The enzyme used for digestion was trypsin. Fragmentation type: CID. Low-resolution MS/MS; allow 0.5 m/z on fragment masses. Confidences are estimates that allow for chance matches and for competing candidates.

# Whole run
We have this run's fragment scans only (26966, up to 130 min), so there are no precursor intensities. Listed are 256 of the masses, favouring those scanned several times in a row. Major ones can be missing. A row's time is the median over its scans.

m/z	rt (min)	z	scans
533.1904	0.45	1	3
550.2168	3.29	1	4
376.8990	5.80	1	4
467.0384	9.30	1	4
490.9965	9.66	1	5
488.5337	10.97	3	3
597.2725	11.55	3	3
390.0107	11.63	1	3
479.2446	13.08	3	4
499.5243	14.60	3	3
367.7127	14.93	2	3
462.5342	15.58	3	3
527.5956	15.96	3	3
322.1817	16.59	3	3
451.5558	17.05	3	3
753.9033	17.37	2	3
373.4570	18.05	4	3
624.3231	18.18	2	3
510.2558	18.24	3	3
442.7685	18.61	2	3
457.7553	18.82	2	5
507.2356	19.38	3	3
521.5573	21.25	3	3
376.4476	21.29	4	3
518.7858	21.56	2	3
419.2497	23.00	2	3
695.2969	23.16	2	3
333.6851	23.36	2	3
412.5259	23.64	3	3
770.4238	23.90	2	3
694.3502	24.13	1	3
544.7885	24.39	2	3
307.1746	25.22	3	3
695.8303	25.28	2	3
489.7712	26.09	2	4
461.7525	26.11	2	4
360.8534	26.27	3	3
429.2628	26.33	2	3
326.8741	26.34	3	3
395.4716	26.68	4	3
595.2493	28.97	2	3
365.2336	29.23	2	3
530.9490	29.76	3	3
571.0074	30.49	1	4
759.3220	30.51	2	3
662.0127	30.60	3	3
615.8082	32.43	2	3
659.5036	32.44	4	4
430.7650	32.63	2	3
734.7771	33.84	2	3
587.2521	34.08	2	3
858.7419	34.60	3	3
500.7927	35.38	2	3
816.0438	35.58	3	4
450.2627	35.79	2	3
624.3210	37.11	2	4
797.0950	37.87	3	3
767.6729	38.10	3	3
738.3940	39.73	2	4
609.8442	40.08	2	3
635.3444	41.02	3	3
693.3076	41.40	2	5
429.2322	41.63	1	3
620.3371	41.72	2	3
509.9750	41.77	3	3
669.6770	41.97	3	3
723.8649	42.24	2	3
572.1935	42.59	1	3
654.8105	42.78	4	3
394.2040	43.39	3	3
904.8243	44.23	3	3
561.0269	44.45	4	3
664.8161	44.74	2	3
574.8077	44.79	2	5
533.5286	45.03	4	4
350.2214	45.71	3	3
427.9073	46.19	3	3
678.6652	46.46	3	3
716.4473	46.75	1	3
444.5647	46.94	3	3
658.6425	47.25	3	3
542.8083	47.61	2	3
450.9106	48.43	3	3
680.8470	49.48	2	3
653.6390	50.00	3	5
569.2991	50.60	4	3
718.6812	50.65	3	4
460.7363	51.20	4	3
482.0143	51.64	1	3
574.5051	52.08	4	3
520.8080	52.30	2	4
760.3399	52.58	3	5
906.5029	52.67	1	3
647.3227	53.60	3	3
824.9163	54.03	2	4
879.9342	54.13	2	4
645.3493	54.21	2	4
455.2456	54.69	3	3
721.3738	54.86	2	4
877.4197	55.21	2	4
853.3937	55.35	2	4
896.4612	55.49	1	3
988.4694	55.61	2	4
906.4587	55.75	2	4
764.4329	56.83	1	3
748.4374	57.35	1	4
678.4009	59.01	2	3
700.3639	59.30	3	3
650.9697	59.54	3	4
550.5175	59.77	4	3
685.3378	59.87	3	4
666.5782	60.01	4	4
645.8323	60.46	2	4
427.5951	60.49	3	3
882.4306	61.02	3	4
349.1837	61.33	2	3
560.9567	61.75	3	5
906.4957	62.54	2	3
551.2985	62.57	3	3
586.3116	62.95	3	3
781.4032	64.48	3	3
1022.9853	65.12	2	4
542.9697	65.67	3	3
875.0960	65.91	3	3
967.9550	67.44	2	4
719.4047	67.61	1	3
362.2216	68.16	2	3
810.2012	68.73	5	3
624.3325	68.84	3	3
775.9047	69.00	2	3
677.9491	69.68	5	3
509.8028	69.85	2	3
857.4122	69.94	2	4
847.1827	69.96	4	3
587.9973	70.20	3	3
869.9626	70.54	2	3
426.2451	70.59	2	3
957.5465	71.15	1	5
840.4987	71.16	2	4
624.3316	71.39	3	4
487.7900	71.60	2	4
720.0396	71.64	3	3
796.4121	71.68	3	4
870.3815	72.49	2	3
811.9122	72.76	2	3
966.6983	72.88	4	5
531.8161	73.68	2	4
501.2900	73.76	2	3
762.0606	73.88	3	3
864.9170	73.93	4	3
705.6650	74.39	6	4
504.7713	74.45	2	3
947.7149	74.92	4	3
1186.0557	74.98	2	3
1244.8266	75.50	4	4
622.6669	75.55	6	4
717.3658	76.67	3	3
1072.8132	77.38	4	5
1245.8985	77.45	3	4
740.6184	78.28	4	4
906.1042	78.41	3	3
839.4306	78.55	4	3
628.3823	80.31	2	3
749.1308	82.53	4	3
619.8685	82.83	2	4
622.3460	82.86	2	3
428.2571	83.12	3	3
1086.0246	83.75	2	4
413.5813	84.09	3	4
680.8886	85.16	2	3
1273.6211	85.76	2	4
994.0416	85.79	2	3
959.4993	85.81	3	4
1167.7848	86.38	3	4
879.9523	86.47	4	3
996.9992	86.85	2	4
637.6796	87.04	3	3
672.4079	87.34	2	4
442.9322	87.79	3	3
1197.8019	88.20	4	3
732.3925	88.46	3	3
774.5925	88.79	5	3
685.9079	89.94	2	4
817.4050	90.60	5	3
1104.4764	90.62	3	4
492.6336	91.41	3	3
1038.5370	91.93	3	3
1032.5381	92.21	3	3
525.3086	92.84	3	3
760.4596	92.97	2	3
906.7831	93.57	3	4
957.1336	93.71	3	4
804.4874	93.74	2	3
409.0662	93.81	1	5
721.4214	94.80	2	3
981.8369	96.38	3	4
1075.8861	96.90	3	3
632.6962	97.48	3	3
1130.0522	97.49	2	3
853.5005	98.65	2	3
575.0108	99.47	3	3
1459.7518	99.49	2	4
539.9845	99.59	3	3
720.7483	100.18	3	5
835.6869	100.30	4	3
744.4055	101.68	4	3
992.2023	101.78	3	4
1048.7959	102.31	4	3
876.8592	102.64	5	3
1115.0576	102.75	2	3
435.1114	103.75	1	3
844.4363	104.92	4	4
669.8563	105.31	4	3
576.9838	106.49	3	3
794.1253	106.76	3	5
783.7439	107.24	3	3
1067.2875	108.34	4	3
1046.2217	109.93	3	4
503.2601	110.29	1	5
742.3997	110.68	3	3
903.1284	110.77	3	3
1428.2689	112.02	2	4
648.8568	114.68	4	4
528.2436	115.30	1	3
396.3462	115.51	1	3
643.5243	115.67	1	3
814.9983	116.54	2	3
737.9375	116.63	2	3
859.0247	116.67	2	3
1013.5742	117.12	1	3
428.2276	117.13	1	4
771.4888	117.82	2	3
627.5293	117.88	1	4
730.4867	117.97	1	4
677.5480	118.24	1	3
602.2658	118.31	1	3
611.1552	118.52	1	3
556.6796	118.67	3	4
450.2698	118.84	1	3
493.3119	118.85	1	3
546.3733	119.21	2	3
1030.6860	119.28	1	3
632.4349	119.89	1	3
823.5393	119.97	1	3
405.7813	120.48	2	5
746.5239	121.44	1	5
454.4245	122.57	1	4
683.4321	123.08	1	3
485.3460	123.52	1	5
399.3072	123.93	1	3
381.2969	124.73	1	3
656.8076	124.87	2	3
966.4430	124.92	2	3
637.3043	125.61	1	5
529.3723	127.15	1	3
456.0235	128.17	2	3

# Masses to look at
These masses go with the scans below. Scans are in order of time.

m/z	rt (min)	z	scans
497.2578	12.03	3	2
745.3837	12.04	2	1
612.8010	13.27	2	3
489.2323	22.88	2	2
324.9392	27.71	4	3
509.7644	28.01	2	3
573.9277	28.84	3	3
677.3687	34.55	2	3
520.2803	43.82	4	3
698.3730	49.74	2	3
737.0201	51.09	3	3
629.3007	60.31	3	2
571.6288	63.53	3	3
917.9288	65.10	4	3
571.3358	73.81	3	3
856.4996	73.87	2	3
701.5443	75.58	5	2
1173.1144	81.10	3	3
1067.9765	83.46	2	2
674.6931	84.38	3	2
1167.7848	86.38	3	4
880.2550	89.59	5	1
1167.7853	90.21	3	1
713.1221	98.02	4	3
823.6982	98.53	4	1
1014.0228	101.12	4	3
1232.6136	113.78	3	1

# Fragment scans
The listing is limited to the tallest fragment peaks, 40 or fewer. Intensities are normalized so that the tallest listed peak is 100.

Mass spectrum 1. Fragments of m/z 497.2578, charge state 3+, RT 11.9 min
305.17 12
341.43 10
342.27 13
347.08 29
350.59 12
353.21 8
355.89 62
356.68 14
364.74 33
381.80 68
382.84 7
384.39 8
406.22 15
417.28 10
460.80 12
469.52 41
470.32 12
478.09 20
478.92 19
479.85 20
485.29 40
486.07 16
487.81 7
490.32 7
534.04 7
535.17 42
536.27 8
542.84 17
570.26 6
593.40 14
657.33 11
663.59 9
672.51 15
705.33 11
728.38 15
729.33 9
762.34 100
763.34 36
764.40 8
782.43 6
Likeliest peptide: LREGNSAGK[Acetyl]ETSAK
Probability correct: 99%
Runners-up: n/a
Fragment matches:
305.17 12 y3
341.43 10 n/a
342.27 13 n/a
347.08 29 n/a
350.59 12 n/a
353.21 8 y6²⁺
355.89 62 b7-H2O²⁺
356.68 14 n/a
364.74 33 b7²⁺ or y11³⁺
381.80 68 y7²⁺
382.84 7 n/a
384.39 8 b8-H2O²⁺
406.22 15 y4
417.28 10 y8²⁺
460.80 12 y9²⁺
469.52 41 n/a
470.32 12 n/a
478.09 20 b9²⁺
478.92 19 n/a
479.85 20 n/a
485.29 40 n/a
486.07 16 n/a
487.81 7 n/a
490.32 7 n/a
534.04 7 n/a
535.17 42 y5
536.27 8 y5 isotope
542.84 17 b10²⁺
570.26 6 b5
593.40 14 b11²⁺
657.33 11 b6
663.59 9 n/a
672.51 15 b13²⁺
705.33 11 y6
728.38 15 b7
729.33 9 b7 isotope
762.34 100 y7
763.34 36 y7 isotope
764.40 8 n/a
782.43 6 n/a

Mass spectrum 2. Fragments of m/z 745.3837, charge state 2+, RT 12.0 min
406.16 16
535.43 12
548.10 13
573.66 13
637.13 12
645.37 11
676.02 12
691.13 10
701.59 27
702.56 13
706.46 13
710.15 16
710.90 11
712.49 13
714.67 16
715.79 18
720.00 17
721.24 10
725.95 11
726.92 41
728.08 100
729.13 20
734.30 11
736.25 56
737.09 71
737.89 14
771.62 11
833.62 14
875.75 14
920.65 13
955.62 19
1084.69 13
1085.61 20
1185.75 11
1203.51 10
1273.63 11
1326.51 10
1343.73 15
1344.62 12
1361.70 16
Likeliest peptide: LREGNSAGK[Acetyl]ETSAK
Probability correct: 99%
Runners-up: n/a
Fragment matches:
406.16 16 y4
535.43 12 y5
548.10 13 n/a
573.66 13 n/a
637.13 12 b12²⁺
645.37 11 n/a
676.02 12 n/a
691.13 10 n/a
701.59 27 n/a
702.56 13 n/a
706.46 13 n/a
710.15 16 n/a
710.90 11 n/a
712.49 13 n/a
714.67 16 n/a
715.79 18 n/a
720.00 17 n/a
721.24 10 n/a
725.95 11 n/a
726.92 41 n/a
728.08 100 n/a
729.13 20 n/a
734.30 11 n/a
736.25 56 precursor-H2O²⁺
737.09 71 n/a
737.89 14 n/a
771.62 11 n/a
833.62 14 y8
875.75 14 n/a
920.65 13 y9
955.62 19 b9
1084.69 13 b10
1085.61 20 n/a
1185.75 11 b11
1203.51 10 n/a
1273.63 11 n/a
1326.51 10 n/a
1343.73 15 b13
1344.62 12 b13 isotope
1361.70 16 n/a

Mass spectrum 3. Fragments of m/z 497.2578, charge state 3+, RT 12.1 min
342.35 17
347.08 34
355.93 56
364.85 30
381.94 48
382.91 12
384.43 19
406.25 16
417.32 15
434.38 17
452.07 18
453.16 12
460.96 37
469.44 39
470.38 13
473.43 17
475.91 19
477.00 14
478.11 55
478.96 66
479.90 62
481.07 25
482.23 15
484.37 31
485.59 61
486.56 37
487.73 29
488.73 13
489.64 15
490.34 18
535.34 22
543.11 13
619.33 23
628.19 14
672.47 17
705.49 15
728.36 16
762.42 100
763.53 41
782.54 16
Same precursor as scan 1 and at about the same time. The peaks in common include that scan's b13²⁺, y4, y5, y6, y7, y7²⁺, y8²⁺ and y9²⁺.
Likeliest peptide: LREGNSAGK[Acetyl]ETSAK
Probability correct: 99%
Runners-up: n/a
Fragment matches:
342.35 17 n/a
347.08 34 n/a
355.93 56 n/a
364.85 30 b7²⁺ or y11³⁺
381.94 48 y7²⁺
382.91 12 n/a
384.43 19 n/a
406.25 16 y4
417.32 15 y8²⁺
434.38 17 n/a
452.07 18 n/a
453.16 12 n/a
460.96 37 y9²⁺
469.44 39 n/a
470.38 13 n/a
473.43 17 n/a
475.91 19 n/a
477.00 14 n/a
478.11 55 b9²⁺
478.96 66 n/a
479.90 62 n/a
481.07 25 n/a
482.23 15 n/a
484.37 31 n/a
485.59 61 n/a
486.56 37 n/a
487.73 29 n/a
488.73 13 n/a
489.64 15 n/a
490.34 18 n/a
535.34 22 y5
543.11 13 b10²⁺
619.33 23 n/a
628.19 14 n/a
672.47 17 b13²⁺
705.49 15 y6
728.36 16 b7
762.42 100 y7
763.53 41 y7 isotope
782.54 16 n/a

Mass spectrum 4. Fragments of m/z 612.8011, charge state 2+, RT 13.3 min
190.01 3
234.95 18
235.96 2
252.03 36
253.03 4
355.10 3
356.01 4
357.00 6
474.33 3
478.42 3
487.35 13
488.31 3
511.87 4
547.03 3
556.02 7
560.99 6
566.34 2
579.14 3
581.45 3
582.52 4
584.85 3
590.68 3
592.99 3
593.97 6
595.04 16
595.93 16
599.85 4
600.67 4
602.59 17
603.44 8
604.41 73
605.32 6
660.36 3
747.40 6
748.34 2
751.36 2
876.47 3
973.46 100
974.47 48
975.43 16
Likeliest peptide: NHPESGEVTVR
Probability correct: 99%
Runners-up: n/a
Fragment matches:
190.01 3 n/a
234.95 18 b2-NH3
235.96 2 n/a
252.03 36 b2
253.03 4 n/a
355.10 3 n/a
356.01 4 n/a
357.00 6 n/a
474.33 3 y4
478.42 3 n/a
487.35 13 y9²⁺
488.31 3 n/a
511.87 4 n/a
547.03 3 n/a
556.02 7 y10²⁺
560.99 6 n/a
566.34 2 n/a
579.14 3 n/a
581.45 3 n/a
582.52 4 n/a
584.85 3 n/a
590.68 3 n/a
592.99 3 n/a
593.97 6 n/a
595.04 16 n/a
595.93 16 n/a
599.85 4 n/a
600.67 4 n/a
602.59 17 n/a
603.44 8 n/a
604.41 73 n/a
605.32 6 n/a
660.36 3 y6
747.40 6 y7
748.34 2 y7 isotope
751.36 2 b7
876.47 3 y8
973.46 100 y9
974.47 48 y9 isotope
975.43 16 n/a

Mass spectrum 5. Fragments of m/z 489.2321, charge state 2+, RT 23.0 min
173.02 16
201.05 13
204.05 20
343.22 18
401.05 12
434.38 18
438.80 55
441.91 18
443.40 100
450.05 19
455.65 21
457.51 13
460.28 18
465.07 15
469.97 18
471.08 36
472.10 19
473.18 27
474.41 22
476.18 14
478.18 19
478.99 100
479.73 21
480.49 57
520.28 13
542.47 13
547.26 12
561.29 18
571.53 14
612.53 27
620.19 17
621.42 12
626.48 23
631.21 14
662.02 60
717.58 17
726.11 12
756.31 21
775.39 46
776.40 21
Likeliest peptide: no reliable match

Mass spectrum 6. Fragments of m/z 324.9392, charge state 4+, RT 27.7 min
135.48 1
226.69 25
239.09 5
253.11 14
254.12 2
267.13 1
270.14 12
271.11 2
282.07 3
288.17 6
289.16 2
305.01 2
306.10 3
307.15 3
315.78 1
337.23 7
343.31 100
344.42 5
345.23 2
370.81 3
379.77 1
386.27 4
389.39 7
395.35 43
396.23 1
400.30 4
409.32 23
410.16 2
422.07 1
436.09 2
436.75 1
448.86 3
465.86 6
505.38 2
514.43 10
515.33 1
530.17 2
Likeliest peptide: LRPLEREDLR
Probability correct: 99%
Runners-up: n/a
Fragment matches:
135.48 1 n/a
226.69 25 n/a
239.09 5 n/a
253.11 14 b2-NH3
254.12 2 n/a
267.13 1 n/a
270.14 12 b2
271.11 2 n/a
282.07 3 n/a
288.17 6 y2
289.16 2 n/a
305.01 2 n/a
306.10 3 n/a
307.15 3 n/a
315.78 1 n/a
337.23 7 n/a
343.31 100 y8³⁺
344.42 5 n/a
345.23 2 n/a
370.81 3 n/a
379.77 1 n/a
386.27 4 y3-NH3
389.39 7 n/a
395.35 43 y9³⁺
396.23 1 n/a
400.30 4 n/a
409.32 23 y6²⁺
410.16 2 n/a
422.07 1 n/a
436.09 2 n/a
436.75 1 n/a
448.86 3 n/a
465.86 6 y7²⁺
505.38 2 n/a
514.43 10 y8²⁺
515.33 1 n/a
530.17 2 n/a

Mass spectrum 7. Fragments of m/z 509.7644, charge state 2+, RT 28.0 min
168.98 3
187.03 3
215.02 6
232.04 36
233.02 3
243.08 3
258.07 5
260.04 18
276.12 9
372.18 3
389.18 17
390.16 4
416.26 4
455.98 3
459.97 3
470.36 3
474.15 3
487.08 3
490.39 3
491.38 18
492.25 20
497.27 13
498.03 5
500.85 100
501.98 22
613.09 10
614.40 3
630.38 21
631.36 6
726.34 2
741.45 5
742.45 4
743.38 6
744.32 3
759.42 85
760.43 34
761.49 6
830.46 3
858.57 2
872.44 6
Likeliest peptide: C[Carbamidomethyl]VEQIIEK
Probability correct: 99%
Runners-up: n/a
Fragment matches:
168.98 3 n/a
187.03 3 n/a
215.02 6 n/a
232.04 36 a2
233.02 3 n/a
243.08 3 n/a
258.07 5 y2-H2O
260.04 18 b2
276.12 9 y2
372.18 3 n/a
389.18 17 b3 or y3
390.16 4 n/a
416.26 4 n/a
455.98 3 n/a
459.97 3 n/a
470.36 3 n/a
474.15 3 n/a
487.08 3 n/a
490.39 3 n/a
491.38 18 n/a
492.25 20 n/a
497.27 13 n/a
498.03 5 n/a
500.85 100 precursor-H2O²⁺
501.98 22 n/a
613.09 10 n/a
614.40 3 n/a
630.38 21 y5
631.36 6 y5 isotope
726.34 2 b6-NH3
741.45 5 y6-H2O
742.45 4 n/a
743.38 6 b6
744.32 3 b6 isotope
759.42 85 y6
760.43 34 y6 isotope
761.49 6 n/a
830.46 3 n/a
858.57 2 y7
872.44 6 b7

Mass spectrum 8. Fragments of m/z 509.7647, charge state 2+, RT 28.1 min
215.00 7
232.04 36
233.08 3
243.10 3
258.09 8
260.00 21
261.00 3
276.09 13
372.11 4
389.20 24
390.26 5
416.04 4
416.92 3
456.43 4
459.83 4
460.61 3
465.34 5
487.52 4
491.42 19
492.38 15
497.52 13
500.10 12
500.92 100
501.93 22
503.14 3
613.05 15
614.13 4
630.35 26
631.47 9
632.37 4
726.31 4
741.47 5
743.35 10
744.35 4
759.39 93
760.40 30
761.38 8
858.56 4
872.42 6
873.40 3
The same precursor as scan 7 and at about the same time. The peaks in common include that scan's b2, b6, b7, y2, y5, y6 and y7.
Likeliest peptide: C[Carbamidomethyl]VEQIIEK
Probability correct: 99%
Runners-up: n/a
Fragment matches:
215.00 7 n/a
232.04 36 a2
233.08 3 n/a
243.10 3 n/a
258.09 8 y2-H2O
260.00 21 b2
261.00 3 n/a
276.09 13 y2
372.11 4 n/a
389.20 24 y3 or b3
390.26 5 n/a
416.04 4 n/a
416.92 3 n/a
456.43 4 n/a
459.83 4 n/a
460.61 3 n/a
465.34 5 n/a
487.52 4 n/a
491.42 19 n/a
492.38 15 n/a
497.52 13 n/a
500.10 12 b4-NH3
500.92 100 precursor-H2O²⁺
501.93 22 n/a
503.14 3 n/a
613.05 15 n/a
614.13 4 n/a
630.35 26 y5
631.47 9 y5 isotope
632.37 4 n/a
726.31 4 b6-NH3
741.47 5 y6-H2O
743.35 10 b6
744.35 4 b6 isotope
759.39 93 y6
760.40 30 y6 isotope
761.38 8 n/a
858.56 4 y7
872.42 6 b7
873.40 3 b7 isotope

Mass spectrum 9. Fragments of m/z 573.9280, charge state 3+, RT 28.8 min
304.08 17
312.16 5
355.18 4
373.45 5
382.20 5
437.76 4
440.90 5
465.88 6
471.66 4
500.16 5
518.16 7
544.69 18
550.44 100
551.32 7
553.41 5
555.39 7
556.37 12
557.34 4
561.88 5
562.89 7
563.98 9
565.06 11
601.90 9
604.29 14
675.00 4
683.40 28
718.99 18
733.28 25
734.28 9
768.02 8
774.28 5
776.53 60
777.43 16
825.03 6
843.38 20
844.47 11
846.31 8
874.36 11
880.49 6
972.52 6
Likeliest peptide: APDAYNNQIEYEHR
Probability correct: 99%
Runners-up: n/a
Fragment matches:
304.08 17 n/a
312.16 5 y2
355.18 4 b4
373.45 5 n/a
382.20 5 n/a
437.76 4 b8²⁺
440.90 5 n/a
465.88 6 n/a
471.66 4 n/a
500.16 5 b5-H2O
518.16 7 b5
544.69 18 y8²⁺
550.44 100 y13³⁺
551.32 7 n/a
553.41 5 n/a
555.39 7 n/a
556.37 12 n/a
557.34 4 n/a
561.88 5 n/a
562.89 7 n/a
563.98 9 n/a
565.06 11 n/a
601.90 9 y9²⁺
604.29 14 y4
675.00 4 n/a
683.40 28 y10²⁺
718.99 18 y11²⁺
733.28 25 y5
734.28 9 y5 isotope
768.02 8 n/a
774.28 5 n/a
776.53 60 y12²⁺
777.43 16 n/a
825.03 6 y13²⁺
843.38 20 n/a
844.47 11 n/a
846.31 8 y6
874.36 11 b8
880.49 6 n/a
972.52 6 n/a

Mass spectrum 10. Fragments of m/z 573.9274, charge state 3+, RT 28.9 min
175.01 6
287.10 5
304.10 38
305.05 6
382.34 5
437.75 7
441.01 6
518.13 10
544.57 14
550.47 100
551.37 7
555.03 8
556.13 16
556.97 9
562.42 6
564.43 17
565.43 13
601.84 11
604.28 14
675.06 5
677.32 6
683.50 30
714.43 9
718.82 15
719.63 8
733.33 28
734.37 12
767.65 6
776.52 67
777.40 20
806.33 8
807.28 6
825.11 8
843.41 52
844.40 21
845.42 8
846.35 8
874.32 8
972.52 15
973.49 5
The same precursor as scan 9 and at about the same time. Shared peaks include scan 9's y5, y6, y9²⁺, y10²⁺, y11²⁺, y12²⁺, y13²⁺ and y13³⁺.
Likeliest peptide: APDAYNNQIEYEHR
Probability correct: 99%
Runners-up: n/a
Fragment matches:
175.01 6 y1
287.10 5 n/a
304.10 38 n/a
305.05 6 n/a
382.34 5 n/a
437.75 7 b8²⁺
441.01 6 y3
518.13 10 b5
544.57 14 n/a
550.47 100 y13³⁺
551.37 7 n/a
555.03 8 n/a
556.13 16 n/a
556.97 9 n/a
562.42 6 n/a
564.43 17 n/a
565.43 13 n/a
601.84 11 y9²⁺
604.28 14 y4
675.06 5 n/a
677.32 6 n/a
683.50 30 y10²⁺
714.43 9 n/a
718.82 15 y11²⁺
719.63 8 n/a
733.33 28 y5
734.37 12 y5 isotope
767.65 6 n/a
776.52 67 y12²⁺
777.40 20 n/a
806.33 8 n/a
807.28 6 n/a
825.11 8 y13²⁺
843.41 52 n/a
844.40 21 n/a
845.42 8 n/a
846.35 8 y6
874.32 8 b8
972.52 15 n/a
973.49 5 n/a

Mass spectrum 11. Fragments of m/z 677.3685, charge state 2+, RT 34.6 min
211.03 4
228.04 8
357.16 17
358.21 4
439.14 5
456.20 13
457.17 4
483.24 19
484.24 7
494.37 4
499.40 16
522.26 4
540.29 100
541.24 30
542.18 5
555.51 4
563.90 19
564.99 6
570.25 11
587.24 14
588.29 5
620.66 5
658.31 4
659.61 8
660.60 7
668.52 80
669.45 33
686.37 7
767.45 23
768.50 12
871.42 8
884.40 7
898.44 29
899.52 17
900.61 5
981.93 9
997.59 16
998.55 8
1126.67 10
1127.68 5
Likeliest peptide: NLEVMVKGPGPGR
Probability correct: 99%
Runners-up: n/a
Fragment matches:
211.03 4 b2-NH3
228.04 8 b2
357.16 17 b3
358.21 4 b3 isotope
439.14 5 b4-NH3
456.20 13 b4
457.17 4 b4 isotope
483.24 19 y5
484.24 7 y5 isotope
494.37 4 n/a
499.40 16 y10²⁺
522.26 4 y6-H2O
540.29 100 y6
541.24 30 y6 isotope
542.18 5 n/a
555.51 4 n/a
563.90 19 y11²⁺
564.99 6 n/a
570.25 11 b5-NH3
587.24 14 b5
588.29 5 b5 isotope
620.66 5 n/a
658.31 4 a6
659.61 8 n/a
660.60 7 n/a
668.52 80 precursor-H2O²⁺
669.45 33 n/a
686.37 7 b6
767.45 23 y8
768.50 12 y8 isotope
871.42 8 b8
884.40 7 n/a
898.44 29 y9
899.52 17 y9 isotope
900.61 5 n/a
981.93 9 n/a
997.59 16 y10
998.55 8 y10 isotope
1126.67 10 y11
1127.68 5 y11 isotope

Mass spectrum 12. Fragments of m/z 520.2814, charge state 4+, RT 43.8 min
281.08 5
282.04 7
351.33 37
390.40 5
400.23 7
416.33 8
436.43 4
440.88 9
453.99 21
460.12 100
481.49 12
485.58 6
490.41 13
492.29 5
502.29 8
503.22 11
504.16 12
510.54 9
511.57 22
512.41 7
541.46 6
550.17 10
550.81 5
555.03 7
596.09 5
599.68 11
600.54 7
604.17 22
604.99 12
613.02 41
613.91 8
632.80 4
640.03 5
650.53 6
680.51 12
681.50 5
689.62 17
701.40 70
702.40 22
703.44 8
Likeliest peptide: unidentified

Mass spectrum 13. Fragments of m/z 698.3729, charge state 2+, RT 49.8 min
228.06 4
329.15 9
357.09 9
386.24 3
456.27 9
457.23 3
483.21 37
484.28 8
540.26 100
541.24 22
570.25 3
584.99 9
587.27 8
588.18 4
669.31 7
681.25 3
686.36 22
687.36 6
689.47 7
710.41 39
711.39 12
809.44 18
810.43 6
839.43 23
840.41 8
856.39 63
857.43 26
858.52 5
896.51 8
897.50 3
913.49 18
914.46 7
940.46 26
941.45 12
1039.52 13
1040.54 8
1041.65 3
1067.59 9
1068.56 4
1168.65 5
Compared with scan 11, this peptide measures about 42.01 Da heavier. Shared peaks include scan 11's b2, b3, b4, b5, b6, y5 and y6. Moved by the same mass: scan 11's b8 to 913.49, y8 to 809.44, y9 to 940.46, y10 to 1039.52, y11 to 1168.65.
Likeliest peptide: NLEVMVK[Acetyl]GPGPGR
Probability correct: 99%
Runners-up: n/a
Fragment matches:
228.06 4 b2
329.15 9 y3 or a3
357.09 9 b3
386.24 3 y4
456.27 9 b4
457.23 3 b4 isotope
483.21 37 y5
484.28 8 y5 isotope
540.26 100 y6
541.24 22 y6 isotope
570.25 3 b5-NH3
584.99 9 y11²⁺
587.27 8 b5
588.18 4 b5 isotope
669.31 7 b6-NH3
681.25 3 n/a
686.36 22 b6
687.36 6 b6 isotope
689.47 7 precursor-H2O²⁺
710.41 39 y7
711.39 12 y7 isotope
809.44 18 y8
810.43 6 y8 isotope
839.43 23 b7-NH3
840.41 8 b7-NH3 isotope
856.39 63 b7
857.43 26 b7 isotope
858.52 5 n/a
896.51 8 b8-NH3
897.50 3 b8-NH3 isotope
913.49 18 b8
914.46 7 b8 isotope
940.46 26 y9
941.45 12 y9 isotope
1039.52 13 y10
1040.54 8 y10 isotope
1041.65 3 n/a
1067.59 9 b10
1068.56 4 b10 isotope
1168.65 5 y11

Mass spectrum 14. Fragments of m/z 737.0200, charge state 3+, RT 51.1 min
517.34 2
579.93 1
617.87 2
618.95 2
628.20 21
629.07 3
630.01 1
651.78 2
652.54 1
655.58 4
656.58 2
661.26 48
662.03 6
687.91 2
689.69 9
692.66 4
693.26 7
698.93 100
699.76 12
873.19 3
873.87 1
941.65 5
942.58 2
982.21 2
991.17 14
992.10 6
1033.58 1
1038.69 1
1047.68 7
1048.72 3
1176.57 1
Likeliest peptide: EDNREFGGKPEDEQLHVLP
Probability correct: 90%
Runners-up: n/a
Fragment matches:
517.34 2 n/a
579.93 1 n/a
617.87 2 y16³⁺
618.95 2 n/a
628.20 21 b16³⁺
629.07 3 n/a
630.01 1 n/a
651.78 2 n/a
652.54 1 n/a
655.58 4 n/a
656.58 2 n/a
661.26 48 b17³⁺
662.03 6 n/a
687.91 2 b12²⁺
689.69 9 n/a
692.66 4 n/a
693.26 7 n/a
698.93 100 b18³⁺
699.76 12 n/a
873.19 3 b15²⁺
873.87 1 n/a
941.65 5 b16²⁺
942.58 2 n/a
982.21 2 n/a
991.17 14 b17²⁺
992.10 6 n/a
1033.58 1 n/a
1038.69 1 n/a
1047.68 7 b18²⁺
1048.72 3 n/a
1176.57 1 y10

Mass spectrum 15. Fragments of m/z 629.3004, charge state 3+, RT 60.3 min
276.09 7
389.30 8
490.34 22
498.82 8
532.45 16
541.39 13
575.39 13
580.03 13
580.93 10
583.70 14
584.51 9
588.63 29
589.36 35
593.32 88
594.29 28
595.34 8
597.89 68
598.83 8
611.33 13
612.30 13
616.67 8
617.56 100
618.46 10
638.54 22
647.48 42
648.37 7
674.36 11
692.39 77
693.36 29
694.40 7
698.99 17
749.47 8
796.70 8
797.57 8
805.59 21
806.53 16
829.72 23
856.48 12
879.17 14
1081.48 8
Likeliest peptide: unknown

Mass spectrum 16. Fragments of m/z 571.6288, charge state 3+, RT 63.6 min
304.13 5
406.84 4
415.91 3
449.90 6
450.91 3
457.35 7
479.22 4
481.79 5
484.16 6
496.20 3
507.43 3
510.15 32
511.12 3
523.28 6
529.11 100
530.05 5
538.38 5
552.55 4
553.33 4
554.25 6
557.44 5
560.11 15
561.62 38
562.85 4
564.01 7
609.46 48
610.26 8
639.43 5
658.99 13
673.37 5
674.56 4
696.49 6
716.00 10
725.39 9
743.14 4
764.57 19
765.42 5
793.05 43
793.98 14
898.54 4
Likeliest peptide: GAGPNVAAIREIMEER
Probability correct: 99%
Runners-up: n/a
Fragment matches:
304.13 5 y2
406.84 4 n/a
415.91 3 n/a
449.90 6 n/a
450.91 3 n/a
457.35 7 n/a
479.22 4 b6-NH3
481.79 5 n/a
484.16 6 n/a
496.20 3 b6
507.43 3 n/a
510.15 32 y13³⁺
511.12 3 n/a
523.28 6 n/a
529.11 100 y14³⁺
530.05 5 n/a
538.38 5 y8²⁺
552.55 4 n/a
553.33 4 n/a
554.25 6 n/a
557.44 5 n/a
560.11 15 n/a
561.62 38 n/a
562.85 4 n/a
564.01 7 n/a
609.46 48 y10²⁺
610.26 8 n/a
639.43 5 n/a
658.99 13 y11²⁺
673.37 5 n/a
674.56 4 n/a
696.49 6 n/a
716.00 10 y12²⁺
725.39 9 n/a
743.14 4 n/a
764.57 19 y13²⁺
765.42 5 n/a
793.05 43 y14²⁺
793.98 14 n/a
898.54 4 n/a

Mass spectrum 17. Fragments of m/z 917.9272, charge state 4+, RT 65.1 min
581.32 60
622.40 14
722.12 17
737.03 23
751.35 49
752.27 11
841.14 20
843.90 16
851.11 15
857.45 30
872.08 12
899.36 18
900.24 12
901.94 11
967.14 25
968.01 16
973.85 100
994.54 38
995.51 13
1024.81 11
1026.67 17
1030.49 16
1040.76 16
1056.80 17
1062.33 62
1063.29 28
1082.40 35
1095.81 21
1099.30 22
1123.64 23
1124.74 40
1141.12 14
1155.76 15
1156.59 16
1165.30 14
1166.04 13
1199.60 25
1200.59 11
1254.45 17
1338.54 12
Likeliest peptide: ANISVHEPRQPQDIDTMFTFSMEGNNQPTAHR
Probability correct: 99%
Runners-up: n/a
Fragment matches:
581.32 60 y5
622.40 14 b6
722.12 17 n/a
737.03 23 b13²⁺
751.35 49 b7
752.27 11 b7 isotope
841.14 20 n/a
843.90 16 n/a
851.11 15 b15²⁺
857.45 30 n/a
872.08 12 n/a
899.36 18 n/a
900.24 12 n/a
901.94 11 b16²⁺
967.14 25 b17²⁺
968.01 16 n/a
973.85 100 y25³⁺
994.54 38 y9
995.51 13 y9 isotope
1024.81 11 n/a
1026.67 17 n/a
1030.49 16 b27³⁺
1040.76 16 b18²⁺
1056.80 17 n/a
1062.33 62 y27³⁺
1063.29 28 n/a
1082.40 35 n/a
1095.81 21 n/a
1099.30 22 y19²⁺
1123.64 23 y10
1124.74 40 n/a
1141.12 14 n/a
1155.76 15 n/a
1156.59 16 y20²⁺
1165.30 14 n/a
1166.04 13 n/a
1199.60 25 n/a
1200.59 11 n/a
1254.45 17 y11
1338.54 12 b23²⁺

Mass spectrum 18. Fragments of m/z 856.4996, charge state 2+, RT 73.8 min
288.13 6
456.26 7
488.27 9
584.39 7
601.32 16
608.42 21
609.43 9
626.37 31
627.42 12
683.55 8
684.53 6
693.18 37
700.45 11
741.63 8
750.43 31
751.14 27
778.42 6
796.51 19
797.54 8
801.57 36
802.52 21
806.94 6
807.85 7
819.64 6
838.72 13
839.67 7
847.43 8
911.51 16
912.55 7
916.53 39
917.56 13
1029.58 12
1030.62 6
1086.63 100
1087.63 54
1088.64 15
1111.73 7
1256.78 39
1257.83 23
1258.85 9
Likeliest peptide: VIDKK[Acetyl]GIDTVLAELR
Probability correct: 99%
Runners-up: n/a
Fragment matches:
288.13 6 y2
456.26 7 b4
488.27 9 y4
584.39 7 y5-NH3
601.32 16 y5
608.42 21 b5-H2O
609.43 9 n/a
626.37 31 b5
627.42 12 b5 isotope
683.55 8 b6
684.53 6 n/a
693.18 37 y12²⁺
700.45 11 y6
741.63 8 y13-H2O²⁺
750.43 31 y13²⁺
751.14 27 n/a
778.42 6 b7-H2O
796.51 19 b7
797.54 8 b7 isotope
801.57 36 y7
802.52 21 y7 isotope
806.94 6 y14²⁺
807.85 7 n/a
819.64 6 n/a
838.72 13 n/a
839.67 7 n/a
847.43 8 precursor-H2O²⁺
911.51 16 b8
912.55 7 b8 isotope
916.53 39 y8
917.56 13 y8 isotope
1029.58 12 y9
1030.62 6 y9 isotope
1086.63 100 y10
1087.63 54 y10 isotope
1088.64 15 n/a
1111.73 7 b10
1256.78 39 y11
1257.83 23 y11 isotope
1258.85 9 n/a

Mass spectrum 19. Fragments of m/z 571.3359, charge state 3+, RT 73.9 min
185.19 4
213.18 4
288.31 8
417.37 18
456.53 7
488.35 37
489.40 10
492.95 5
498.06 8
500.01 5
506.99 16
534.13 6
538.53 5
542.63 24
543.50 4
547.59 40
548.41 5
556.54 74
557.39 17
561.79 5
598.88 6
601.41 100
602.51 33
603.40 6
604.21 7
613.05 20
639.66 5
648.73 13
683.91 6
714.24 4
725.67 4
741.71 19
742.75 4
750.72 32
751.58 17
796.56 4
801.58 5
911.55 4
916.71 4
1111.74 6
The same neutral mass as scan 18, in a different charge state and at about the same time. A modification may sit on another residue here, which would move the fragments between the two sites. Recurring here: scan 18's b8, b10, y2, y4, y5, y7, y8 and y13²⁺.
Likeliest peptide: VIDK[Acetyl]KGIDTVLAELR
Probability correct: 70%
Runners-up: VIDKK[Acetyl]GIDTVLAELR 30%
The peaks do not settle the modification site.
Fragment matches (top candidate):
185.19 4 a2
213.18 4 b2
288.31 8 y2
417.37 18 y3
456.53 7 n/a
488.35 37 y4
489.40 10 y4 isotope
492.95 5 n/a
498.06 8 n/a
500.01 5 n/a
506.99 16 b9²⁺
534.13 6 n/a
538.53 5 n/a
542.63 24 n/a
543.50 4 n/a
547.59 40 b10-H2O²⁺
548.41 5 n/a
556.54 74 b10²⁺
557.39 17 n/a
561.79 5 n/a
598.88 6 y11-H2O²⁺
601.41 100 y5
602.51 33 y5 isotope
603.40 6 n/a
604.21 7 n/a
613.05 20 b11²⁺
639.66 5 n/a
648.73 13 b12²⁺
683.91 6 n/a
714.24 4 n/a
725.67 4 n/a
741.71 19 y13-H2O²⁺
742.75 4 n/a
750.72 32 y13²⁺
751.58 17 n/a
796.56 4 b7
801.58 5 y7
911.55 4 b8
916.71 4 y8
1111.74 6 b10

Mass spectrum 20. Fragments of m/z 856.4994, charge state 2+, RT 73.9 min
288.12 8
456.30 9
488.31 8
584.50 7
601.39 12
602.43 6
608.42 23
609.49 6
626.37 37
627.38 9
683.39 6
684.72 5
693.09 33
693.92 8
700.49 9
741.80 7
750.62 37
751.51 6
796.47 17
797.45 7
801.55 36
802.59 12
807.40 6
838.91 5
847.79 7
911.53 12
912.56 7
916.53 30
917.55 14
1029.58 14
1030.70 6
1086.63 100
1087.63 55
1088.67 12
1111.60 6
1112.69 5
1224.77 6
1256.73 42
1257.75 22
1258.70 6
Same precursor as scan 18 and at about the same time. Shared peaks include scan 18's y6, y7, y8, y9, y10, y11, y12²⁺ and y13²⁺.
Likeliest peptide: VIDKK[Acetyl]GIDTVLAELR
Probability correct: 99%
Runners-up: n/a
Fragment matches:
288.12 8 y2
456.30 9 b4
488.31 8 y4
584.50 7 y5-NH3
601.39 12 y5
602.43 6 y5 isotope
608.42 23 b5-H2O
609.49 6 n/a
626.37 37 b5
627.38 9 b5 isotope
683.39 6 n/a
684.72 5 n/a
693.09 33 y12²⁺
693.92 8 n/a
700.49 9 y6
741.80 7 n/a
750.62 37 y13²⁺
751.51 6 n/a
796.47 17 b7
797.45 7 b7 isotope
801.55 36 y7
802.59 12 y7 isotope
807.40 6 n/a
838.91 5 n/a
847.79 7 n/a
911.53 12 b8
912.56 7 b8 isotope
916.53 30 y8
917.55 14 y8 isotope
1029.58 14 y9
1030.70 6 y9 isotope
1086.63 100 y10
1087.63 55 y10 isotope
1088.67 12 n/a
1111.60 6 b10
1112.69 5 b10 isotope
1224.77 6 b11
1256.73 42 y11
1257.75 22 y11 isotope
1258.70 6 n/a

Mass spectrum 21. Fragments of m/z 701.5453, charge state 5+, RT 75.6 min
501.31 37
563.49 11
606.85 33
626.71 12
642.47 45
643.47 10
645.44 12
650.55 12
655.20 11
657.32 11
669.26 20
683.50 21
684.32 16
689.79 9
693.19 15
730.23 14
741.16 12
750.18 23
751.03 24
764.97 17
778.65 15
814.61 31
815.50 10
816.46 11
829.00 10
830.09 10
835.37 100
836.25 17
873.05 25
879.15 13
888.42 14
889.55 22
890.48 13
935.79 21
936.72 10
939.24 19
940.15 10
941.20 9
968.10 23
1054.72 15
Likeliest peptide: DRPEQDFLGIEVHSPGVGACLASAHEEGLSNLR
Probability correct: 99%
Runners-up: n/a
Fragment matches:
501.31 37 b8²⁺
563.49 11 y10²⁺
606.85 33 y11²⁺
626.71 12 n/a
642.47 45 y12²⁺ or y6-NH3
643.47 10 n/a
645.44 12 n/a
650.55 12 n/a
655.20 11 n/a
657.32 11 n/a
669.26 20 n/a
683.50 21 n/a
684.32 16 n/a
689.79 9 n/a
693.19 15 n/a
730.23 14 n/a
741.16 12 b6 or b21³⁺
750.18 23 n/a
751.03 24 n/a
764.97 17 n/a
778.65 15 y23³⁺
814.61 31 y16²⁺
815.50 10 n/a
816.46 11 n/a
829.00 10 n/a
830.09 10 n/a
835.37 100 y25³⁺
836.25 17 n/a
873.05 25 y26³⁺
879.15 13 n/a
888.42 14 b7
889.55 22 b16²⁺
890.48 13 n/a
935.79 21 n/a
936.72 10 n/a
939.24 19 b17²⁺
940.15 10 n/a
941.20 9 n/a
968.10 23 n/a
1054.72 15 b20²⁺ or y9

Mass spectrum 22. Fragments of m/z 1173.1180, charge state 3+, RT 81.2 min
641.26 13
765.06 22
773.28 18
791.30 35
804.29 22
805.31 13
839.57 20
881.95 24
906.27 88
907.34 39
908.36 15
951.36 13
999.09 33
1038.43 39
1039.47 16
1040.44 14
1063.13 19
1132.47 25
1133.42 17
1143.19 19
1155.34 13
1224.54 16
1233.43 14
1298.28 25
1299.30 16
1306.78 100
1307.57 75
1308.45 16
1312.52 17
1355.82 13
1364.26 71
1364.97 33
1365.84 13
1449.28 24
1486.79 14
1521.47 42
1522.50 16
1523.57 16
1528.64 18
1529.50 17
Likeliest peptide: TC[Carbamidomethyl]AC[Carbamidomethyl]QGLDPETC[Carbamidomethyl]GASFSFGC[Carbamidomethyl]SWSM[Oxidation]YYNGC[Carbamidomethyl]K
Probability correct: 90%
Runners-up: n/a
Fragment matches:
641.26 13 y5
765.06 22 y12²⁺
773.28 18 b7-H2O
791.30 35 b7
804.29 22 y6
805.31 13 y6 isotope
839.57 20 n/a
881.95 24 y14²⁺
906.27 88 b8
907.34 39 b8 isotope
908.36 15 n/a
951.36 13 y7
999.09 33 y16²⁺
1038.43 39 y8
1039.47 16 y8 isotope
1040.44 14 n/a
1063.13 19 y18²⁺
1132.47 25 b10
1133.42 17 b10 isotope
1143.19 19 y19²⁺
1155.34 13 n/a
1224.54 16 y9
1233.43 14 b11
1298.28 25 n/a
1299.30 16 n/a
1306.78 100 y22²⁺
1307.57 75 n/a
1308.45 16 n/a
1312.52 17 n/a
1355.82 13 n/a
1364.26 71 y23²⁺
1364.97 33 n/a
1365.84 13 n/a
1449.28 24 y25²⁺
1486.79 14 n/a
1521.47 42 b14
1522.50 16 b14 isotope
1523.57 16 n/a
1528.64 18 y12
1529.50 17 y12 isotope

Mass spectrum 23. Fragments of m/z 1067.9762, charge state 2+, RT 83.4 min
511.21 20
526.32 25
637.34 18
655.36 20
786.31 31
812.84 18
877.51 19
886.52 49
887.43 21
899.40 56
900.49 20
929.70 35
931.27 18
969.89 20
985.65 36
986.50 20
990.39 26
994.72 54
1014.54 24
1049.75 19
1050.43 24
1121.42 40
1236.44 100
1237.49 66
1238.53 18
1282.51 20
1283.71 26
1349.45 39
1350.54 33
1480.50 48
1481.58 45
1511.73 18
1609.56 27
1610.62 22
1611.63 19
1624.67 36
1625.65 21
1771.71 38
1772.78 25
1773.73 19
Likeliest peptide: GGGK[Acetyl]ALEMIDMHGGDLFSEE
Probability correct: 98%
Runners-up: n/a
Fragment matches:
511.21 20 y4
526.32 25 b6
637.34 18 b7-H2O
655.36 20 b7
786.31 31 b8
812.84 18 b16²⁺
877.51 19 b17-H2O²⁺
886.52 49 b17²⁺
887.43 21 n/a
899.40 56 b9
900.49 20 b9 isotope
929.70 35 n/a
931.27 18 n/a
969.89 20 n/a
985.65 36 n/a
986.50 20 n/a
990.39 26 y9
994.72 54 b19²⁺
1014.54 24 b10
1049.75 19 n/a
1050.43 24 n/a
1121.42 40 y10
1236.44 100 y11
1237.49 66 y11 isotope
1238.53 18 n/a
1282.51 20 b12
1283.71 26 n/a
1349.45 39 y12
1350.54 33 y12 isotope
1480.50 48 y13
1481.58 45 y13 isotope
1511.73 18 b15
1609.56 27 y14
1610.62 22 y14 isotope
1611.63 19 n/a
1624.67 36 b16
1625.65 21 b16 isotope
1771.71 38 b17
1772.78 25 b17 isotope
1773.73 19 n/a

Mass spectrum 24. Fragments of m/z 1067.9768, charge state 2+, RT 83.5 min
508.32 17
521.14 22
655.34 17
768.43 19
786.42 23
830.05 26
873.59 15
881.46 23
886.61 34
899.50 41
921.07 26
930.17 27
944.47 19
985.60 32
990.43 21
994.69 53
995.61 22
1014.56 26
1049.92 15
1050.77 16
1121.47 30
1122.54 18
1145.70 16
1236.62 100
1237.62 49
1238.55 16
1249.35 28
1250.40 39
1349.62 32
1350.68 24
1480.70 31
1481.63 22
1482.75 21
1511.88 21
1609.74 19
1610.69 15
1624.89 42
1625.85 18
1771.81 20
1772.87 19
Same precursor as scan 23 and at about the same time. Shared peaks include scan 23's b17²⁺, b19²⁺, y9, y10, y11, y12, y13 and y14.
Likeliest peptide: GGGK[Acetyl]ALEMIDMHGGDLFSEE
Probability correct: 98%
Runners-up: n/a
Fragment matches:
508.32 17 b6-H2O
521.14 22 n/a
655.34 17 b7
768.43 19 b8-H2O
786.42 23 b8
830.05 26 n/a
873.59 15 n/a
881.46 23 b9-H2O
886.61 34 b17²⁺
899.50 41 b9
921.07 26 n/a
930.17 27 b18²⁺
944.47 19 n/a
985.60 32 n/a
990.43 21 y9
994.69 53 b19²⁺
995.61 22 n/a
1014.56 26 b10
1049.92 15 n/a
1050.77 16 n/a
1121.47 30 y10
1122.54 18 y10 isotope
1145.70 16 b11
1236.62 100 y11
1237.62 49 y11 isotope
1238.55 16 n/a
1249.35 28 n/a
1250.40 39 n/a
1349.62 32 y12
1350.68 24 y12 isotope
1480.70 31 y13
1481.63 22 y13 isotope
1482.75 21 n/a
1511.88 21 n/a
1609.74 19 y14
1610.69 15 y14 isotope
1624.89 42 b16
1625.85 18 b16 isotope
1771.81 20 b17
1772.87 19 b17 isotope

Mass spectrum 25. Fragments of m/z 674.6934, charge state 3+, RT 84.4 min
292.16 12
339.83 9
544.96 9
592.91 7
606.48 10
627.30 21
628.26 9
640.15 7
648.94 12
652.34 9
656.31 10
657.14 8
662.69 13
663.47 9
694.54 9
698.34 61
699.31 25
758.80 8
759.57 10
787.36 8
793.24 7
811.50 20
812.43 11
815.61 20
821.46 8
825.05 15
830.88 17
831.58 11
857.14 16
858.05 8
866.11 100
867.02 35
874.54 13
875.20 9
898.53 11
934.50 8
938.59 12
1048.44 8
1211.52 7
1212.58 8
Likeliest peptide: YKTIEWLNYIATELHK
Probability correct: 85%
Runners-up: YKTLEWLNYIATELHK 10%
Leucine and isoleucine cannot be told apart here.
Fragment matches (top candidate):
292.16 12 b2
339.83 9 n/a
544.96 9 y9²⁺
592.91 7 n/a
606.48 10 b9²⁺
627.30 21 y5
628.26 9 y5 isotope
640.15 7 n/a
648.94 12 n/a
652.34 9 n/a
656.31 10 n/a
657.14 8 n/a
662.69 13 b10²⁺
663.47 9 n/a
694.54 9 y11²⁺
698.34 61 y6
699.31 25 y6 isotope
758.80 8 y12²⁺
759.57 10 n/a
787.36 8 n/a
793.24 7 n/a
811.50 20 y7
812.43 11 y7 isotope
815.61 20 y13²⁺
821.46 8 b6
825.05 15 n/a
830.88 17 n/a
831.58 11 n/a
857.14 16 y14-H2O²⁺
858.05 8 n/a
866.11 100 y14²⁺
867.02 35 n/a
874.54 13 n/a
875.20 9 n/a
898.53 11 n/a
934.50 8 b7
938.59 12 b15²⁺
1048.44 8 b8
1211.52 7 b9
1212.58 8 n/a

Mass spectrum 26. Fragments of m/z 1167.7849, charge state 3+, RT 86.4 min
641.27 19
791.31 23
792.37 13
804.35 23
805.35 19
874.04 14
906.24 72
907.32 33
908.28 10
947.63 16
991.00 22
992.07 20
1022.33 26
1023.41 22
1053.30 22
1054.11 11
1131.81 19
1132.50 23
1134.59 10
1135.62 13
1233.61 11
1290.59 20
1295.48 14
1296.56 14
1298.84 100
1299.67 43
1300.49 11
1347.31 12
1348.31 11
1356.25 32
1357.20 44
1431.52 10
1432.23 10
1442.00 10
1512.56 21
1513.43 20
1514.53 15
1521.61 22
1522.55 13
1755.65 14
Compared with scan 22, the neutral mass is about 16.00 Da lighter. The peaks in common include that scan's b7, b8, b10, b11, b14, y5 and y6. Moved by the same mass, divided by the ion's charge: scan 22's y8 to 1022.33, y12 to 1512.56, y14²⁺ to 874.04, y16²⁺ to 991.00, y22²⁺ to 1298.84.
Likeliest peptide: TC[Carbamidomethyl]AC[Carbamidomethyl]QGLDPETC[Carbamidomethyl]GASFSFGC[Carbamidomethyl]SWSMYYNGC[Carbamidomethyl]K
Probability correct: 90%
Runners-up: n/a
Fragment matches:
641.27 19 y5
791.31 23 b7
792.37 13 b7 isotope
804.35 23 y6
805.35 19 n/a
874.04 14 y14²⁺
906.24 72 b8
907.32 33 b8 isotope
908.28 10 n/a
947.63 16 y15²⁺
991.00 22 y16²⁺
992.07 20 n/a
1022.33 26 y8
1023.41 22 n/a
1053.30 22 n/a
1054.11 11 n/a
1131.81 19 n/a
1132.50 23 b10
1134.59 10 n/a
1135.62 13 n/a
1233.61 11 b11
1290.59 20 n/a
1295.48 14 y10
1296.56 14 y10 isotope
1298.84 100 y22²⁺
1299.67 43 n/a
1300.49 11 n/a
1347.31 12 n/a
1348.31 11 n/a
1356.25 32 y23²⁺
1357.20 44 n/a
1431.52 10 b25²⁺
1432.23 10 y25-H2O²⁺
1442.00 10 n/a
1512.56 21 y12
1513.43 20 y12 isotope
1514.53 15 n/a
1521.61 22 b14
1522.55 13 b14 isotope
1755.65 14 b16

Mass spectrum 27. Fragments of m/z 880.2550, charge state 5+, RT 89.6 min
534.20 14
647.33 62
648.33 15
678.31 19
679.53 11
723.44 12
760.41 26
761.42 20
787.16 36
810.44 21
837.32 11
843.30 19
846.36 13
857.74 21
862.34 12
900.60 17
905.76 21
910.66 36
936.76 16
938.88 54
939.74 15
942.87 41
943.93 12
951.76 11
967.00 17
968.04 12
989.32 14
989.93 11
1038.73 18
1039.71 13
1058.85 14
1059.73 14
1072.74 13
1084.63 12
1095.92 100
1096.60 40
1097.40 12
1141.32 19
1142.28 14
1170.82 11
Likeliest peptide: GDQKYFPVYANDGKLLPNFIFVANIESKDPQQIISGNEK
Probability correct: 90%
Runners-up: n/a
Fragment matches:
534.20 14 y5
647.33 62 y6
648.33 15 y6 isotope
678.31 19 n/a
679.53 11 n/a
723.44 12 n/a
760.41 26 y7
761.42 20 n/a
787.16 36 n/a
810.44 21 n/a
837.32 11 n/a
843.30 19 b22³⁺ or y15²⁺
846.36 13 n/a
857.74 21 n/a
862.34 12 n/a
900.60 17 y16²⁺
905.76 21 b16²⁺
910.66 36 n/a
936.76 16 n/a
938.88 54 y25³⁺
939.74 15 n/a
942.87 41 b25³⁺
943.93 12 n/a
951.76 11 n/a
967.00 17 n/a
968.04 12 n/a
989.32 14 n/a
989.93 11 n/a
1038.73 18 n/a
1039.71 13 n/a
1058.85 14 n/a
1059.73 14 n/a
1072.74 13 n/a
1084.63 12 b19²⁺
1095.92 100 b29³⁺
1096.60 40 y10-NH3
1097.40 12 n/a
1141.32 19 b20²⁺
1142.28 14 n/a
1170.82 11 b31³⁺

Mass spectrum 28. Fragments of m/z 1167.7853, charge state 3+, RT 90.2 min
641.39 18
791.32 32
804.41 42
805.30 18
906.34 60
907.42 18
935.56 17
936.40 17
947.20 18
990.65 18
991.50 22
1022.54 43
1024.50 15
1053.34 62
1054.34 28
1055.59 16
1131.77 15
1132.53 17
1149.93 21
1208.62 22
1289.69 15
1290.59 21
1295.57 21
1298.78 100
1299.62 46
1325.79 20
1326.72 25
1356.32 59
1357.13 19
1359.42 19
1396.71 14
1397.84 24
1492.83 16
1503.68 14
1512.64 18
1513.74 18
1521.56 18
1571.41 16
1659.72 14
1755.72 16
Same precursor as scan 26, but 4 min later. Recurring here: that scan's b16, y5, y6, y8, y10, y12, y22²⁺ and y23²⁺.
Likeliest peptide: TC[Carbamidomethyl]AC[Carbamidomethyl]QGLDPETC[Carbamidomethyl]GASFSFGC[Carbamidomethyl]SWSMYYNGC[Carbamidomethyl]K
Probability correct: 90%
Runners-up: n/a
Fragment matches:
641.39 18 y5
791.32 32 b7
804.41 42 y6
805.30 18 y6 isotope
906.34 60 b8
907.42 18 b8 isotope
935.56 17 y7
936.40 17 n/a
947.20 18 n/a
990.65 18 n/a
991.50 22 n/a
1022.54 43 y8
1024.50 15 n/a
1053.34 62 n/a
1054.34 28 n/a
1055.59 16 n/a
1131.77 15 n/a
1132.53 17 b10
1149.93 21 n/a
1208.62 22 y9
1289.69 15 y22-H2O²⁺
1290.59 21 n/a
1295.57 21 y10
1298.78 100 y22²⁺
1299.62 46 n/a
1325.79 20 n/a
1326.72 25 n/a
1356.32 59 y23²⁺
1357.13 19 n/a
1359.42 19 n/a
1396.71 14 n/a
1397.84 24 n/a
1492.83 16 n/a
1503.68 14 b14-H2O or b26-H2O²⁺
1512.64 18 y12
1513.74 18 y12 isotope
1521.56 18 b14
1571.41 16 n/a
1659.72 14 y13
1755.72 16 b16

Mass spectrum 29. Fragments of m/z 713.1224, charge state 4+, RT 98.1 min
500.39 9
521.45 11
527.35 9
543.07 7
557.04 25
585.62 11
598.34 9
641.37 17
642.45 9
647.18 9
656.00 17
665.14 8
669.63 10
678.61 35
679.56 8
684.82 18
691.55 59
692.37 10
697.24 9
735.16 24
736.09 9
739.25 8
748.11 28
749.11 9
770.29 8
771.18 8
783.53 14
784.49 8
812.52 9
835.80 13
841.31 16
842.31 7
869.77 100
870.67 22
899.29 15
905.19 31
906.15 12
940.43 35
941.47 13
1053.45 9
Likeliest peptide: DKTDRIQALAGWIAEQIGADVNHATR
Probability correct: 99%
Runners-up: n/a
Fragment matches:
500.39 9 n/a
521.45 11 b9²⁺
527.35 9 y10²⁺
543.07 7 n/a
557.04 25 b10²⁺ or b15³⁺
585.62 11 n/a
598.34 9 y5
641.37 17 n/a
642.45 9 n/a
647.18 9 n/a
656.00 17 y12²⁺
665.14 8 y19³⁺
669.63 10 n/a
678.61 35 b12²⁺
679.56 8 n/a
684.82 18 n/a
691.55 59 y13²⁺
692.37 10 n/a
697.24 9 y6
735.16 24 b13²⁺
736.09 9 n/a
739.25 8 n/a
748.11 28 y14²⁺
749.11 9 n/a
770.29 8 b14²⁺
771.18 8 n/a
783.53 14 n/a
784.49 8 n/a
812.52 9 y7
835.80 13 n/a
841.31 16 y15²⁺
842.31 7 n/a
869.77 100 y16²⁺ or y24³⁺
870.67 22 n/a
899.29 15 b16²⁺
905.19 31 y17²⁺
906.15 12 n/a
940.43 35 y9
941.47 13 y9 isotope
1053.45 9 y10

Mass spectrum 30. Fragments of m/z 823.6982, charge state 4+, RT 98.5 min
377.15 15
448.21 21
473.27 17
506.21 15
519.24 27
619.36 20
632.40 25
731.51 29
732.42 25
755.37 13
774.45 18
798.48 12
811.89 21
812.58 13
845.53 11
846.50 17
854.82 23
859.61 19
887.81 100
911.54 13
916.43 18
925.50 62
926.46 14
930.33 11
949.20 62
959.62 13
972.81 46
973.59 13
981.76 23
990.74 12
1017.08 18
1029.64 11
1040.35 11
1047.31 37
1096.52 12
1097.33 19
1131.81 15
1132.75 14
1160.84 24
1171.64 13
Likeliest peptide: IGAENSGHVILLDKTTTGDGIVAGLQVLAAMAR
Probability correct: 90%
Runners-up: n/a
Fragment matches:
377.15 15 y3
448.21 21 y4
473.27 17 n/a
506.21 15 n/a
519.24 27 y5
619.36 20 n/a
632.40 25 y6
731.51 29 y7
732.42 25 n/a
755.37 13 b23³⁺
774.45 18 n/a
798.48 12 n/a
811.89 21 n/a
812.58 13 n/a
845.53 11 n/a
846.50 17 n/a
854.82 23 b26³⁺
859.61 19 y8
887.81 100 b27³⁺
911.54 13 n/a
916.43 18 n/a
925.50 62 b28³⁺
926.46 14 n/a
930.33 11 n/a
949.20 62 b29³⁺
959.62 13 n/a
972.81 46 y9 or b30³⁺
973.59 13 n/a
981.76 23 b20-H2O²⁺
990.74 12 b20²⁺
1017.08 18 n/a
1029.64 11 y10
1040.35 11 n/a
1047.31 37 b21²⁺
1096.52 12 b22²⁺
1097.33 19 n/a
1131.81 15 n/a
1132.75 14 n/a
1160.84 24 b24²⁺
1171.64 13 n/a

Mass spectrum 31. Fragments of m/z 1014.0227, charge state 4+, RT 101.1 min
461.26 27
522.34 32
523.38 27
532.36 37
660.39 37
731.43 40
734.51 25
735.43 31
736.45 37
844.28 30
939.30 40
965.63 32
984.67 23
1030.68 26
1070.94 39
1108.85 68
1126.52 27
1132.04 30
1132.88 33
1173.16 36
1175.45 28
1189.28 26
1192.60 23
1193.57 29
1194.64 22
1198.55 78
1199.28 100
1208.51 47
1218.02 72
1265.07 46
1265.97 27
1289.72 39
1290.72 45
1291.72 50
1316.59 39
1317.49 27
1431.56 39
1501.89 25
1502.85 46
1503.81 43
Likeliest peptide: AALTQPLNALREWAANRPELQALCTQYGELAQAGTQR
Probability correct: 90%
Runners-up: n/a
Fragment matches:
461.26 27 y4
522.34 32 n/a
523.38 27 n/a
532.36 37 y5
660.39 37 y6
731.43 40 y7
734.51 25 n/a
735.43 31 n/a
736.45 37 n/a
844.28 30 y8
939.30 40 b17²⁺
965.63 32 n/a
984.67 23 n/a
1030.68 26 y10
1070.94 39 b29³⁺
1108.85 68 b20²⁺
1126.52 27 n/a
1132.04 30 b31³⁺
1132.88 33 n/a
1173.16 36 n/a
1175.45 28 n/a
1189.28 26 n/a
1192.60 23 n/a
1193.57 29 y11
1194.64 22 y11 isotope
1198.55 78 b33³⁺
1199.28 100 n/a
1208.51 47 b22²⁺
1218.02 72 n/a
1265.07 46 b23²⁺
1265.97 27 n/a
1289.72 39 n/a
1290.72 45 n/a
1291.72 50 n/a
1316.59 39 b24²⁺
1317.49 27 n/a
1431.56 39 n/a
1501.89 25 n/a
1502.85 46 n/a
1503.81 43 n/a

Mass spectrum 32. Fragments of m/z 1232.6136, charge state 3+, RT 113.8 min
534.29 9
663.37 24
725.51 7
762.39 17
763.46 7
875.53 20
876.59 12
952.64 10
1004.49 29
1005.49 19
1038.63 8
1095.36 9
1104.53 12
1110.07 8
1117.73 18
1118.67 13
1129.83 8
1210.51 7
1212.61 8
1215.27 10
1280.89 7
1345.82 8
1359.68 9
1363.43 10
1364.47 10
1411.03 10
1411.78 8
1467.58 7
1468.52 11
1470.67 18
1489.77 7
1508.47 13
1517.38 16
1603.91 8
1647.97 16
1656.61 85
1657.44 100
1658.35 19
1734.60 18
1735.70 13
Likeliest peptide: Q[Deamidated]VGVPYIIVFLNKC[Carbamidomethyl]DMVDDEELLELVEMEVR
Probability correct: 35%
Runners-up: QVGVPYIIVFLN[Deamidated]KC[Carbamidomethyl]DMVDDEELLELVEMEVR 35%; QVGVPYIIVFLNKC[Carbamidomethyl]DMVDDEELLELVEMEVR via the M+1 peak 5%
Fragment matches (top candidate):
534.29 9 y4
663.37 24 y5
725.51 7 n/a
762.39 17 y6
763.46 7 y6 isotope
875.53 20 y7
876.59 12 y7 isotope
952.64 10 b9-H2O
1004.49 29 y8
1005.49 19 y8 isotope
1038.63 8 n/a
1095.36 9 n/a
1104.53 12 n/a
1110.07 8 n/a
1117.73 18 y9 or b10
1118.67 13 n/a
1129.83 8 n/a
1210.51 7 n/a
1212.61 8 n/a
1215.27 10 n/a
1280.89 7 n/a
1345.82 8 n/a
1359.68 9 y11
1363.43 10 n/a
1364.47 10 n/a
1411.03 10 n/a
1411.78 8 n/a
1467.58 7 b25²⁺
1468.52 11 n/a
1470.67 18 n/a
1489.77 7 n/a
1508.47 13 b26-H2O²⁺
1517.38 16 b26²⁺ or y25-H2O²⁺
1603.91 8 y13
1647.97 16 n/a
1656.61 85 y27²⁺
1657.44 100 n/a
1658.35 19 n/a
1734.60 18 y29²⁺
1735.70 13 n/a

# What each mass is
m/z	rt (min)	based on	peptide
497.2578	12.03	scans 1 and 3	LREGNSAGK[Acetyl]ETSAK
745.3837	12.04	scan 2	LREGNSAGK[Acetyl]ETSAK
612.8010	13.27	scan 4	NHPESGEVTVR
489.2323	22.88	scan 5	unassigned
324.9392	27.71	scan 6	LRPLEREDLR
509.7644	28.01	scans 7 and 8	C[Carbamidomethyl]VEQIIEK
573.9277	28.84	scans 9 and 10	APDAYNNQIEYEHR
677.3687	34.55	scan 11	NLEVMVKGPGPGR
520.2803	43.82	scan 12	unassigned
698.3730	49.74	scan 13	NLEVMVK[Acetyl]GPGPGR
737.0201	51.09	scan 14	EDNREFGGKPEDEQLHVLP
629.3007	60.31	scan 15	unassigned
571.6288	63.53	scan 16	GAGPNVAAIREIMEER
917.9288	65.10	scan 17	ANISVHEPRQPQDIDTMFTFSMEGNNQPTAHR
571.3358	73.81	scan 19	VIDK[Acetyl]KGIDTVLAELR (site uncertain)
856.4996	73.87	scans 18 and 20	VIDKK[Acetyl]GIDTVLAELR
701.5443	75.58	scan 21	DRPEQDFLGIEVHSPGVGACLASAHEEGLSNLR
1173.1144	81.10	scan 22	TC[Carbamidomethyl]AC[Carbamidomethyl]QGLDPETC[Carbamidomethyl]GASFSFGC[Carbamidomethyl]SWSM[Oxidation]YYNGC[Carbamidomethyl]K
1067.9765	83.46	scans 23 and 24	GGGK[Acetyl]ALEMIDMHGGDLFSEE
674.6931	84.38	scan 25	YKTIEWLNYIATELHK
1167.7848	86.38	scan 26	TC[Carbamidomethyl]AC[Carbamidomethyl]QGLDPETC[Carbamidomethyl]GASFSFGC[Carbamidomethyl]SWSMYYNGC[Carbamidomethyl]K
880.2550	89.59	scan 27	GDQKYFPVYANDGKLLPNFIFVANIESKDPQQIISGNEK
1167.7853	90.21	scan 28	TC[Carbamidomethyl]AC[Carbamidomethyl]QGLDPETC[Carbamidomethyl]GASFSFGC[Carbamidomethyl]SWSMYYNGC[Carbamidomethyl]K
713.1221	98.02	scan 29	DKTDRIQALAGWIAEQIGADVNHATR
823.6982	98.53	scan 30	IGAENSGHVILLDKTTTGDGIVAGLQVLAAMAR
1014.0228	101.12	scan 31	AALTQPLNALREWAANRPELQALCTQYGELAQAGTQR
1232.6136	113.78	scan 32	Q[Deamidated]VGVPYIIVFLNKC[Carbamidomethyl]DMVDDEELLELVEMEVR (only a guess)